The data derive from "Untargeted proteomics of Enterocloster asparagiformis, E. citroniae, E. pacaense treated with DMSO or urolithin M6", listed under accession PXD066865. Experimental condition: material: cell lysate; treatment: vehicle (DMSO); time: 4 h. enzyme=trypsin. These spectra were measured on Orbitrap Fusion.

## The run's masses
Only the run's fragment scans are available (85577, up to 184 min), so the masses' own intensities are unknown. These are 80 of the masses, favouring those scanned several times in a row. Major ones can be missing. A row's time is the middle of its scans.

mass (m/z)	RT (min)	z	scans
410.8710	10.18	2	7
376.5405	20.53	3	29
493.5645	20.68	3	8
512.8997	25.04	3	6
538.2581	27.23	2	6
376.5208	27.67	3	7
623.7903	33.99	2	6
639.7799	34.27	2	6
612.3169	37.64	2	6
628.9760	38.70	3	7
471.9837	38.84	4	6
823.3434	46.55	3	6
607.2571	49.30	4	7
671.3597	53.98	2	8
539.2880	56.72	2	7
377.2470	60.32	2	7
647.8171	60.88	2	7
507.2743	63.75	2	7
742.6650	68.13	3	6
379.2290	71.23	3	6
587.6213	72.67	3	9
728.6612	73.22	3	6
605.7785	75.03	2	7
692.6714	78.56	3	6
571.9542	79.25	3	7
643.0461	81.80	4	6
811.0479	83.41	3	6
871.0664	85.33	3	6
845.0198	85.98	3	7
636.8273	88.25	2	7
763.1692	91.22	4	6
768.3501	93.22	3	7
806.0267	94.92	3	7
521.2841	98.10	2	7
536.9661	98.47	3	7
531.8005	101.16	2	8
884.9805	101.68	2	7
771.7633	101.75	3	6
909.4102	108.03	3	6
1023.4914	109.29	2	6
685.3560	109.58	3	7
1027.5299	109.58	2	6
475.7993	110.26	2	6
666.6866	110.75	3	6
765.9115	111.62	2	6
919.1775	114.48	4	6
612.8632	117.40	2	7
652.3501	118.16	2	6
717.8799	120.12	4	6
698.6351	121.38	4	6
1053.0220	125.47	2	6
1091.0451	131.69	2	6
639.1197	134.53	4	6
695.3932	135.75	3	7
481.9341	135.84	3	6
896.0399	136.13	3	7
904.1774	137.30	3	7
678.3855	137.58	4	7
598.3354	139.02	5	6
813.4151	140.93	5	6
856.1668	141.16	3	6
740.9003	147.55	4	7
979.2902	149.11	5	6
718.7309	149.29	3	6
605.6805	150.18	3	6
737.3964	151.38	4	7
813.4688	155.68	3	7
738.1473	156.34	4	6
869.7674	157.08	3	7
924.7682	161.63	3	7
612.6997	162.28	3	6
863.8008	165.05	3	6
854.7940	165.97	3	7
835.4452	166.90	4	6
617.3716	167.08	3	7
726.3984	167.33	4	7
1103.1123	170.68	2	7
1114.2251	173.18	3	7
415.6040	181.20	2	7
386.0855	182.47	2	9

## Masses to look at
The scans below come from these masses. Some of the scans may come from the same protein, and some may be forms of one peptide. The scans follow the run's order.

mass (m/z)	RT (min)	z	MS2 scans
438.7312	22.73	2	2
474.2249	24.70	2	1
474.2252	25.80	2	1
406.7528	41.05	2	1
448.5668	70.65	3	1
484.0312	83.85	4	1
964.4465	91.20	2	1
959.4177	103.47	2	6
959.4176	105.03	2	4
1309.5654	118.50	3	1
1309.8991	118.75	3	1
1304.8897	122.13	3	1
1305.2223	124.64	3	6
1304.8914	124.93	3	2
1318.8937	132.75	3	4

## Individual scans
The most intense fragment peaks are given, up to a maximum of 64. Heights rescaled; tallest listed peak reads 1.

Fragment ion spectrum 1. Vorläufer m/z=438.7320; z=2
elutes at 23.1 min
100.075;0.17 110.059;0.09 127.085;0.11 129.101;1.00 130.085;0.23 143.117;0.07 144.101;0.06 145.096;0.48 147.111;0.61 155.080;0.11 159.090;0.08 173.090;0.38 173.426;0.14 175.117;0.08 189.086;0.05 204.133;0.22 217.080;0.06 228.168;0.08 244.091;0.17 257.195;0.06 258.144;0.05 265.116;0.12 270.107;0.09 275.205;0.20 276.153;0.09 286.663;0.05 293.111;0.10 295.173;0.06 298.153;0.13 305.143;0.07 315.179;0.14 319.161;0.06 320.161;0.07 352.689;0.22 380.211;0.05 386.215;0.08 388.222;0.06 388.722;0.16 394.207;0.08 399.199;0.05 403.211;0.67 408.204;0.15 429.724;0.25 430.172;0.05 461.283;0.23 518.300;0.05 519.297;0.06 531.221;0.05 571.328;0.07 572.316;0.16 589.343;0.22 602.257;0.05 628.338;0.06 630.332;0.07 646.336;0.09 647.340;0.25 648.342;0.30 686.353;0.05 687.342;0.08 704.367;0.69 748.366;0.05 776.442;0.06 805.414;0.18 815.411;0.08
Top hit: ATDQWKK
Chance of being right: 0.95
From: Argininosuccinate lyase (WMQ36_30295, A0ABV1DFX0, Enterocloster hominis)
Annotation:
147.111: y1
275.205: y2
461.283: y3
589.343: y4
295.173: y4++
704.367: y5
352.689: y5++
805.414: y6
403.211: y6++
173.090: b2
602.257: b5
129.101: y1-H2O
130.085: y1-NH3
257.195: y2-H2O
571.328: y4-H2O
572.316: y4-NH3
286.663: y4-NH3++
686.353: y5-H2O
687.342: y5-NH3
394.207: y6-H2O++
155.080: b2-H2O
270.107: b3-H2O
145.096: a2
429.724: p-H2O++
189.086: internal TD-CO
217.080: internal TD
244.091: internal DQ
315.179: internal WK
430.172: internal DQW
159.090: imm W

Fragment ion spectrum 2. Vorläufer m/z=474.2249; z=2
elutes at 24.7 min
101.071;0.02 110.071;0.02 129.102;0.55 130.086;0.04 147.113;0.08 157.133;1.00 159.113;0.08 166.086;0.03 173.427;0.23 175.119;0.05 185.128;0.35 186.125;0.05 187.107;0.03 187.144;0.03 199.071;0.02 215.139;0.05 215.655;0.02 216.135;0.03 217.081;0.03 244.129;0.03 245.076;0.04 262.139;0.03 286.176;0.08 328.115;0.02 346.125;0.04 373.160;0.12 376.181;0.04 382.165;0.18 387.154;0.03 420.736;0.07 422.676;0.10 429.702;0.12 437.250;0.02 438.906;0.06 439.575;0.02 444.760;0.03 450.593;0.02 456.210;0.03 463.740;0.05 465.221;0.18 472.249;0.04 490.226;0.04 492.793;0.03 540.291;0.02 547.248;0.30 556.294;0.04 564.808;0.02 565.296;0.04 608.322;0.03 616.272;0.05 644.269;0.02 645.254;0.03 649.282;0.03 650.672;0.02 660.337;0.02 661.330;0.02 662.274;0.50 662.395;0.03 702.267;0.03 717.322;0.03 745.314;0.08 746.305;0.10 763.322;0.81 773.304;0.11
Top hit: ALTNGDNDK
Chance of being right: 0.99
From: Argininosuccinate lyase (WMQ36_30295, A0ABV1DFX0, Enterocloster hominis)
Annotation:
147.113: y1
262.139: y2
376.181: y3
662.274: y6
763.322: y7
382.165: y7++
185.128: b2
286.176: b3
129.102: y1-H2O
130.086: y1-NH3
244.129: y2-H2O
644.269: y6-H2O
645.254: y6-NH3
745.314: y7-H2O
373.160: y7-H2O++
429.702: y8-H2O++
157.133: a2
465.221: p-H2O++
187.144: internal LT-CO
215.139: internal LT

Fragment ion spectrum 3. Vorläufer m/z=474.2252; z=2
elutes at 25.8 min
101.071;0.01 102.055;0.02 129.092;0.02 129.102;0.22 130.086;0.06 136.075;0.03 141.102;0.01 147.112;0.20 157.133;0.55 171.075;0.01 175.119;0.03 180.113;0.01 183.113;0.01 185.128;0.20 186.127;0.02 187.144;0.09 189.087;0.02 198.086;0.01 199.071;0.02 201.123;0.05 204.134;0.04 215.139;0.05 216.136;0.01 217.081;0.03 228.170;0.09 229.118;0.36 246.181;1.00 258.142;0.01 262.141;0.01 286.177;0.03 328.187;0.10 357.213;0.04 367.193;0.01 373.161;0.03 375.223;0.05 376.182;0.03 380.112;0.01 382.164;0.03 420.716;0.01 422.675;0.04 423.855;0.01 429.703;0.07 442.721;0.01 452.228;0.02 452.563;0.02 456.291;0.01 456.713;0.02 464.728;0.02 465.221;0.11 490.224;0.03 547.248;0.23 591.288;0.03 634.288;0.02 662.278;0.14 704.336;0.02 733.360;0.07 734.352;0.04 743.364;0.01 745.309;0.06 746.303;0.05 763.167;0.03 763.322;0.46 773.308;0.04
The same precursor as scan 2. The peaks in common include that scan's b2, b3, y1, y2, y3, y6, y7 and y7++.
Top hit: ALTNGDNDK
Chance of being right: 0.98
From: Argininosuccinate lyase (WMQ36_30295, A0ABV1DFX0, Enterocloster hominis)
Annotation:
147.112: y1
262.141: y2
376.182: y3
662.278: y6
763.322: y7
382.164: y7++
185.128: b2
286.177: b3
129.102: y1-H2O
130.086: y1-NH3
745.309: y7-H2O
746.303: y7-NH3
373.161: y7-H2O++
429.703: y8-H2O++
157.133: a2
465.221: p-H2O++

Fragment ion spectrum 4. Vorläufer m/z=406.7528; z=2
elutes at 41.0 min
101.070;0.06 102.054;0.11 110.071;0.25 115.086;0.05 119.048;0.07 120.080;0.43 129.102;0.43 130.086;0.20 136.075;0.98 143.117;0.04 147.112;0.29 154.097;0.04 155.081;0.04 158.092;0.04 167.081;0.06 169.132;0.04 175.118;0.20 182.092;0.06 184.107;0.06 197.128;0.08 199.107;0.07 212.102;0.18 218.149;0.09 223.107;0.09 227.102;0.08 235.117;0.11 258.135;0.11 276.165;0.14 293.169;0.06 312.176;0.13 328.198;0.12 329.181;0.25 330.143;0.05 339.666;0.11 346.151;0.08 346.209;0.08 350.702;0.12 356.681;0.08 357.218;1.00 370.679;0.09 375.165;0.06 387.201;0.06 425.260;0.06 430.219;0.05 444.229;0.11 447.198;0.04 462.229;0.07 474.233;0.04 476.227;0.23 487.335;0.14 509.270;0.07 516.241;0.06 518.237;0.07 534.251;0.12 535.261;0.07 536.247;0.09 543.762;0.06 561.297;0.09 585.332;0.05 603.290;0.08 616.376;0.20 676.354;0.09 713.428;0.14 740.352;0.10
Top hit: none found

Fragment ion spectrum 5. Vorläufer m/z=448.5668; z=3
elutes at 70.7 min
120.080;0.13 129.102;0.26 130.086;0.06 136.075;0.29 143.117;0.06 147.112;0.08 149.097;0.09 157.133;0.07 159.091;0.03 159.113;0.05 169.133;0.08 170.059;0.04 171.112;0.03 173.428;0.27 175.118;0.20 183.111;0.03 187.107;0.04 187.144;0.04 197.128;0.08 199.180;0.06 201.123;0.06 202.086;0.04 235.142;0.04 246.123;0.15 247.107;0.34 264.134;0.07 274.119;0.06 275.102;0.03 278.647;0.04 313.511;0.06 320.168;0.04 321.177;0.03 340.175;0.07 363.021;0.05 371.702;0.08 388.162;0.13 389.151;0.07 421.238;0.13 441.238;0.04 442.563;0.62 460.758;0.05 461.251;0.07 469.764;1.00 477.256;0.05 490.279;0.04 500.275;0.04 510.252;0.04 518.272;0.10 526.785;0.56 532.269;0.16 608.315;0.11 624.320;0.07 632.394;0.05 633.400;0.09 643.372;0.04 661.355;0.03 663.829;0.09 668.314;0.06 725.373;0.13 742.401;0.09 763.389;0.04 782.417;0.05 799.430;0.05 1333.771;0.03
Top hit: QYNPVTFYRR
Chance of being right: 0.99
From: Metallo-beta-lactamase domain protein (CLOSTASPAR_00655, C0CUW6, [Clostridium] asparagiforme)
Annotation:
175.118: y1
321.177: y4++
742.401: y5
371.702: y5++
421.238: y6++
469.764: y7++
313.511: y7+++
526.785: y8++
608.315: y9++
477.256: y3-NH3
624.320: y4-NH3
725.373: y5-NH3
460.758: y7-H2O++
461.251: y7-NH3++
518.272: y8-NH3++
274.119: b2-H2O
275.102: b2-NH3
388.162: b3-H2O
389.151: b3-NH3
264.134: a2
442.563: p-H2O+++
169.133: internal PV-CO
183.111: internal VT-H2O
197.128: internal PV
201.123: internal VT
120.080: imm F
136.075: imm Y

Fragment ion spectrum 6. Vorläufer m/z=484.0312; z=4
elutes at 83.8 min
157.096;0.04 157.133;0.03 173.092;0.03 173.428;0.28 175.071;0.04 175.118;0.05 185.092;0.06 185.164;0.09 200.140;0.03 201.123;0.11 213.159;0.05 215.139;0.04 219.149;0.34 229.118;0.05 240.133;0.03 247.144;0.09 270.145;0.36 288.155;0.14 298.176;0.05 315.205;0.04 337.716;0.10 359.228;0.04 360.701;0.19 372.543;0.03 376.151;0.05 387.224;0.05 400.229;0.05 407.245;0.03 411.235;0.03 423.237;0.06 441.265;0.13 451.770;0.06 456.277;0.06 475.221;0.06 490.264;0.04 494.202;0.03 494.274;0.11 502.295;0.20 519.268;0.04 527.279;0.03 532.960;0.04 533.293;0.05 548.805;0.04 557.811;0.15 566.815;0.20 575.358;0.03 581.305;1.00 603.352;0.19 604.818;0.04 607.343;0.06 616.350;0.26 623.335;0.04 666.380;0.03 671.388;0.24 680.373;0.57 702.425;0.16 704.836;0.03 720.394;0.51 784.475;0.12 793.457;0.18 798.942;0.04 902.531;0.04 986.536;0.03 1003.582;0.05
Top hit: not identified

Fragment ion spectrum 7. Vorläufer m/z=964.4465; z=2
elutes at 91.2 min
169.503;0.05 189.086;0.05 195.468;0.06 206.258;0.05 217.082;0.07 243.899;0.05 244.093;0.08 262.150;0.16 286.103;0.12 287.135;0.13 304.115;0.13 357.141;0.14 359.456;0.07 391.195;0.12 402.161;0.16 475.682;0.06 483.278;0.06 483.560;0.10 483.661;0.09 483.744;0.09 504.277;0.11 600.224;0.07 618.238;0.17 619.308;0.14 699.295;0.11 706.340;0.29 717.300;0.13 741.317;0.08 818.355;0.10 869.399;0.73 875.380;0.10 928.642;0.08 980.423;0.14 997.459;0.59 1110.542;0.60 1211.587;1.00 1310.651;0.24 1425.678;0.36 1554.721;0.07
Top hit: SESAQDVTLQYSDLESR
Chance of being right: 0.99
From: DUF4349 domain-containing protein (GPL26_25580, A0AA41K9X1, Enterocloster citroniae)
Annotation:
262.150: y2
391.195: y3
504.277: y4
619.308: y5
706.340: y6
869.399: y7
997.459: y8
1110.542: y9
1211.587: y10
1310.651: y11
1425.678: y12
217.082: b2
304.115: b3
618.238: b6
717.300: b7
818.355: b8
980.423: y8-NH3
286.103: b3-H2O
357.141: b4-H2O
600.224: b6-H2O
699.295: b7-H2O
189.086: a2
244.093: internal QD
287.135: internal SAQ
402.161: internal SAQD

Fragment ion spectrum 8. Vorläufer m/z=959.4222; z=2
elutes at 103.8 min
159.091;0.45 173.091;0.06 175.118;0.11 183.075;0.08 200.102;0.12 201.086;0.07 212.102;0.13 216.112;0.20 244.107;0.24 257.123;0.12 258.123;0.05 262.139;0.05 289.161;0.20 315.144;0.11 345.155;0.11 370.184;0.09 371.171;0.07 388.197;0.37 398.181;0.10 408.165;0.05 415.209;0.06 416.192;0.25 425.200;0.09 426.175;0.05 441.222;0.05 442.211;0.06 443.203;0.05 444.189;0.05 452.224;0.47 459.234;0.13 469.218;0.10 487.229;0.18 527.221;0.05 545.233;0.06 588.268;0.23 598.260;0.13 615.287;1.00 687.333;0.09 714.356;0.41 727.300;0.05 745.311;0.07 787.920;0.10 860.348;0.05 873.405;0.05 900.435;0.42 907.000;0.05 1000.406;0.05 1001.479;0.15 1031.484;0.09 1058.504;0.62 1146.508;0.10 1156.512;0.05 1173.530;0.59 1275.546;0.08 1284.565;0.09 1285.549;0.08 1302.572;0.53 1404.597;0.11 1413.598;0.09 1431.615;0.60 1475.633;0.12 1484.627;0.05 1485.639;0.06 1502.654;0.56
Top hit: ATGWAEEDGTWVYYNR
Chance of being right: 0.99
From: Argininosuccinate lyase (WMQ36_30295, A0ABV1DFX0, Enterocloster hominis)
Annotation:
175.118: y1
289.161: y2
452.224: y3
615.287: y4
714.356: y5
900.435: y6
1001.479: y7
1058.504: y8
1173.530: y9
1302.572: y10
1431.615: y11
1502.654: y12
173.091: b2
416.192: b4
487.229: b5
745.311: b7
860.348: b8
1156.512: y9-NH3
1284.565: y10-H2O
1413.598: y11-H2O
212.102: b3-H2O
398.181: b4-H2O
469.218: b5-H2O
598.260: b6-H2O
727.300: b7-H2O
1000.406: b10-H2O
1285.549: b12-H2O
388.197: a4
459.234: a5
183.075: internal AE-H2O
201.086: internal AE
216.112: internal GW-CO
244.107: internal GW
258.123: internal WA
315.144: internal GWA
345.155: internal TGW
444.189: internal GWAE
159.091: imm W

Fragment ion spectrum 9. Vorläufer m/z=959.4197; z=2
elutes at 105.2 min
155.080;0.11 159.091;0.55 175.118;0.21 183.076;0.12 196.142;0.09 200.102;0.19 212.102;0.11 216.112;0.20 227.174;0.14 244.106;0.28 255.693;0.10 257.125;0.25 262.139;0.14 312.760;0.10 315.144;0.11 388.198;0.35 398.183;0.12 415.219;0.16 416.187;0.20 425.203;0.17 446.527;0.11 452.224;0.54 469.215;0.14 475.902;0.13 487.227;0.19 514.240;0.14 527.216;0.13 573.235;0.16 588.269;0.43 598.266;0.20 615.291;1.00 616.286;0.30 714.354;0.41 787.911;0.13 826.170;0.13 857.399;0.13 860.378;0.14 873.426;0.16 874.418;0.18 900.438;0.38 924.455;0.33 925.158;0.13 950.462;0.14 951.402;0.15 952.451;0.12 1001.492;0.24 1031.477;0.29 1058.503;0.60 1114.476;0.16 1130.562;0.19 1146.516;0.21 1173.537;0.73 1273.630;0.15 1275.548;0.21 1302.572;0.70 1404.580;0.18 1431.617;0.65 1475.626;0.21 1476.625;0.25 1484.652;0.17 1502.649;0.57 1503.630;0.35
Same precursor as scan 8. Recurring here: scan 8's y5, y6, y7, y8, y9, y10, y11 and y12.
Top hit: ATGWAEEDGTWVYYNR
Chance of being right: 0.99
From: Argininosuccinate lyase (WMQ36_30295, A0ABV1DFX0, Enterocloster hominis)
Annotation:
175.118: y1
452.224: y3
615.291: y4
714.354: y5
900.438: y6
1001.492: y7
1058.503: y8
1173.537: y9
1302.572: y10
1431.617: y11
1502.649: y12
416.187: b4
487.227: b5
1484.652: y12-H2O
155.080: b2-H2O
212.102: b3-H2O
398.183: b4-H2O
469.215: b5-H2O
598.266: b6-H2O
388.198: a4
216.112: internal GW-CO
244.106: internal GW
315.144: internal GWA
159.091: imm W

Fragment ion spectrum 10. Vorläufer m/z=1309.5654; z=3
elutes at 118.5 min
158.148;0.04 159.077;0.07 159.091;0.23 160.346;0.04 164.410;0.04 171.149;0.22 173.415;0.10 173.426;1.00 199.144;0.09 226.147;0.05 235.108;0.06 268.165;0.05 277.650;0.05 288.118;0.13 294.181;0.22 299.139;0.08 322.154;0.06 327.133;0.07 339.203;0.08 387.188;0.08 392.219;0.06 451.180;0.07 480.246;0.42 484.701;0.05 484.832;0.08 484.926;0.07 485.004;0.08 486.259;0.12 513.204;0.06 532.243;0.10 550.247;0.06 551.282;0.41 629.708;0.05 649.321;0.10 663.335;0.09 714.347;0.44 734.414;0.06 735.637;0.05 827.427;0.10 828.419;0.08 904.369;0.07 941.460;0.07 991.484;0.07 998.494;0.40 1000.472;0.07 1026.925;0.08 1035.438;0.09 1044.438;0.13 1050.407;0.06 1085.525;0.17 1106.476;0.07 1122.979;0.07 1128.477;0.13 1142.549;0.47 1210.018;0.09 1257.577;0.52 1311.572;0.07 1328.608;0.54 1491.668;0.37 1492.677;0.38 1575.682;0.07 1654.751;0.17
Top hit: VVSAEYLNEDKYNDDEDSWYYADGSGNLYAGEFK
Chance of being right: 0.90
From: Argininosuccinate lyase (WMQ36_30295, A0ABV1DFX0, Enterocloster hominis)
Annotation:
294.181: y2
480.246: y4
551.282: y5
714.347: y6
827.427: y7
941.460: y8
998.494: y9
1085.525: y10
1142.549: y11
1257.577: y12
1328.608: y13
1491.668: y14
1654.751: y15
199.144: b2
486.259: b5
649.321: b6
1311.572: y13-NH3
268.165: b3-H2O
339.203: b4-H2O
1035.438: b18-NH3++
1128.477: b19-NH3++
171.149: a2
159.077: internal SA
235.108: internal YA
288.118: internal SAE
299.139: internal YY-CO
327.133: internal YY
387.188: internal VSAE
451.180: internal SAEY
159.091: imm W
1492.677: y14 M+1

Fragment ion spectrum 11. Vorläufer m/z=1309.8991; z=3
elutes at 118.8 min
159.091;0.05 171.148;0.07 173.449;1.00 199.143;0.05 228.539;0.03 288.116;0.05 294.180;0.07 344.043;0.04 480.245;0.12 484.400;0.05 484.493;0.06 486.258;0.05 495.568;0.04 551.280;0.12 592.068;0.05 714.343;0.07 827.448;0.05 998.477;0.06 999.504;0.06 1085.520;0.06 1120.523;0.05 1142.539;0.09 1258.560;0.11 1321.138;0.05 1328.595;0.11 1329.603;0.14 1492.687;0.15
Top hit: VVSAEYLNEDKYNDDEDSWYYADGSGNLYAGEFK selected as M+1
Chance of being right: 0.90
From: Argininosuccinate lyase (WMQ36_30295, A0ABV1DFX0, Enterocloster hominis)
Annotation:
294.180: y2
480.245: y4
551.280: y5
714.343: y6
998.477: y9
1085.520: y10
1142.539: y11
1328.595: y13
199.143: b2
486.258: b5
171.148: a2
288.116: internal SAE
159.091: imm W
1329.603: y13 M+1

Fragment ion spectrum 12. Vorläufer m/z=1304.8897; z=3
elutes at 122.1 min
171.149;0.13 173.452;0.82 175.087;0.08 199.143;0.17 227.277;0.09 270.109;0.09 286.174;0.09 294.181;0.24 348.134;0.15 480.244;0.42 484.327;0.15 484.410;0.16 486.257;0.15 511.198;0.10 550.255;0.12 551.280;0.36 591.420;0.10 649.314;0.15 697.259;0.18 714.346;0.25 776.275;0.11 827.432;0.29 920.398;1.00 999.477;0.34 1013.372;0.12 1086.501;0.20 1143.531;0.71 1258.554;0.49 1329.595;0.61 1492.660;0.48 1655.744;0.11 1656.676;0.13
Top hit: VVSAEYLNDDKYDDDEEAWYYADGSGN[+0.9840]LYAGEFK
Chance of being right: 0.90
From: a variant or close relative of Argininosuccinate lyase (WMQ36_30295, A0ABV1DFX0, Enterocloster hominis)
Annotation:
294.181: y2
480.244: y4
551.280: y5
714.346: y6
827.432: y7
999.477: y9
1086.501: y10
1143.531: y11
1258.554: y12
1329.595: y13
1492.660: y14
1655.744: y15
199.143: b2
286.174: b3
486.257: b5
649.314: b6
171.149: a2

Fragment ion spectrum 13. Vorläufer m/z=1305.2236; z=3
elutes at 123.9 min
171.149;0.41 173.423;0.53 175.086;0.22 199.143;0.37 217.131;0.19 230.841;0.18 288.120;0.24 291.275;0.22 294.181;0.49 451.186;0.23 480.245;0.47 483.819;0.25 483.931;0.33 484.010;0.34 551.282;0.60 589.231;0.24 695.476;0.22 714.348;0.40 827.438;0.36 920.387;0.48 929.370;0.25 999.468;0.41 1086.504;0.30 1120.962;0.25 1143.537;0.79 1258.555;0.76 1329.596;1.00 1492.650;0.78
Top hit: VVSAEYLNDDKYDDDEEAWYYADGSGN[+0.9840]LYAGEFK selected as M+1
Chance of being right: 0.90
From: a variant or close relative of Argininosuccinate lyase (WMQ36_30295, A0ABV1DFX0, Enterocloster hominis)
Annotation:
294.181: y2
480.245: y4
551.282: y5
714.348: y6
827.438: y7
999.468: y9
1086.504: y10
1143.537: y11
1258.555: y12
1329.596: y13
1492.650: y14
199.143: b2
1120.962: b19-NH3++
171.149: a2
288.120: internal SAE

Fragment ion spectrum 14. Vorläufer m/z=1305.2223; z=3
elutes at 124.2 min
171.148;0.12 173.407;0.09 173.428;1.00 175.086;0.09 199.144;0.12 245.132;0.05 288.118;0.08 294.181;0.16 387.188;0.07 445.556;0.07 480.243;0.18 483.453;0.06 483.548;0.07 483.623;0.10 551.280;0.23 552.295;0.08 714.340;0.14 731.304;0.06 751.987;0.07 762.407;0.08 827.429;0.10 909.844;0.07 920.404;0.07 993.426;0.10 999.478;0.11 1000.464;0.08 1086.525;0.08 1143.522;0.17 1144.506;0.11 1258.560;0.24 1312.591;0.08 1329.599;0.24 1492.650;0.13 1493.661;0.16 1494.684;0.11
Top hit: VVSAEYLNDDKYDDDEEAWYYADGSGN[+0.9840]LYAGEFK selected as M+1
Chance of being right: 0.90
From: a variant or close relative of Argininosuccinate lyase (WMQ36_30295, A0ABV1DFX0, Enterocloster hominis)
Annotation:
294.181: y2
480.243: y4
551.280: y5
714.340: y6
827.429: y7
999.478: y9
1086.525: y10
1143.522: y11
1258.560: y12
1329.599: y13
1492.650: y14
199.144: b2
762.407: b7
1312.591: y13-NH3
1494.684: b13-H2O
171.148: a2
288.118: internal SAE
387.188: internal VSAE
1493.661: y14 M+1

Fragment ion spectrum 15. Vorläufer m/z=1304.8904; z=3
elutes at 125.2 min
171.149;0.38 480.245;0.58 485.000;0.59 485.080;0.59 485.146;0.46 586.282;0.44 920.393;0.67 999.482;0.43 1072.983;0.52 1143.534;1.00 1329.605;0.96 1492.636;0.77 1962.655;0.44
Same precursor as scan 12, but 3 min later. Shared peaks include scan 12's y4, y9, y11 and y13.
Top hit: VVSAEYLNDDKYDDDEEAWYYADGSGN[+0.9840]LYAGEFK
Chance of being right: 0.55
From: a variant or close relative of Argininosuccinate lyase (WMQ36_30295, A0ABV1DFX0, Enterocloster hominis), if the peptide is right
Annotation:
480.245: y4
999.482: y9
1143.534: y11
1329.605: y13
171.149: a2

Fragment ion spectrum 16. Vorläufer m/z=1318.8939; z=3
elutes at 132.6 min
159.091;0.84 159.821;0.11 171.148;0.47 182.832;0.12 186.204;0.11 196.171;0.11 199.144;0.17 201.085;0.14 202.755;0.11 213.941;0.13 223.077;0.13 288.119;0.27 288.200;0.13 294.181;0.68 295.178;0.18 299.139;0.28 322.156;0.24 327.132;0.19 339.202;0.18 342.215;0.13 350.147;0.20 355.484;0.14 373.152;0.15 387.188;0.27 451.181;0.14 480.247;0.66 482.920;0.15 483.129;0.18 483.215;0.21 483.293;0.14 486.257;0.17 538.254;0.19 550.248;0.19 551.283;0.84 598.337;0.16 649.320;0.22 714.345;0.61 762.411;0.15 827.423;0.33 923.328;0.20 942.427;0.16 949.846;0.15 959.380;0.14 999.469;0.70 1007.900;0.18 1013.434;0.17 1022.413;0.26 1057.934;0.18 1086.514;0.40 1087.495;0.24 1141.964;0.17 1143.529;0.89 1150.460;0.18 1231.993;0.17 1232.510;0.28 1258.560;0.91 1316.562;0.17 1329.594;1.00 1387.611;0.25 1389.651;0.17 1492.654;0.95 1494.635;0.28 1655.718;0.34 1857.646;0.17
Top hit: no peptide assigned

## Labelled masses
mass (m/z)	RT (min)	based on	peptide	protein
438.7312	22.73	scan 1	ATDQWKK	Argininosuccinate lyase (A0ABV1DFX0)
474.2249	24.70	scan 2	ALTNGDNDK	Argininosuccinate lyase (A0ABV1DFX0)
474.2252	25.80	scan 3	ALTNGDNDK	Argininosuccinate lyase (A0ABV1DFX0)
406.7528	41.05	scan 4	not assigned	-
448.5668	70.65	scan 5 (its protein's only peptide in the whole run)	QYNPVTFYRR	Metallo-beta-lactamase domain protein (C0CUW6) (rests on one peptide)
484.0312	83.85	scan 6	not assigned	-
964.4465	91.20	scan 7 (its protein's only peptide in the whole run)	SESAQDVTLQYSDLESR	DUF4349 domain-containing protein (A0AA41K9X1) (rests on one peptide)
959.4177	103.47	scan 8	ATGWAEEDGTWVYYNR	Argininosuccinate lyase (A0ABV1DFX0)
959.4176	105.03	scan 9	ATGWAEEDGTWVYYNR	Argininosuccinate lyase (A0ABV1DFX0)
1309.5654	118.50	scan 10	VVSAEYLNEDKYNDDEDSWYYADGSGNLYAGEFK	Argininosuccinate lyase (A0ABV1DFX0)
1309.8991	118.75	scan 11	VVSAEYLNEDKYNDDEDSWYYADGSGNLYAGEFK selected as M+1	Argininosuccinate lyase (A0ABV1DFX0)
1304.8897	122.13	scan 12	VVSAEYLNDDKYDDDEEAWYYADGSGN[+0.9840]LYAGEFK	a variant or close relative of Argininosuccinate lyase (A0ABV1DFX0)
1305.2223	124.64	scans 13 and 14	VVSAEYLNDDKYDDDEEAWYYADGSGN[+0.9840]LYAGEFK selected as M+1	a variant or close relative of Argininosuccinate lyase (A0ABV1DFX0)
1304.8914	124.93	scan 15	VVSAEYLNDDKYDDDEEAWYYADGSGN[+0.9840]LYAGEFK (uncertain)	a variant or close relative of Argininosuccinate lyase (A0ABV1DFX0), if the peptide is right
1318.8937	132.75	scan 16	not assigned	-

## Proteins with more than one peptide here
- Scans 1, 2, 3, 8, 9, 10, 11, 12, 13 and 14: 5 peptides of Argininosuccinate lyase (WMQ36_30295, A0ABV1DFX0, Enterocloster hominis) or of its close relatives. Scan 15 may belong here too.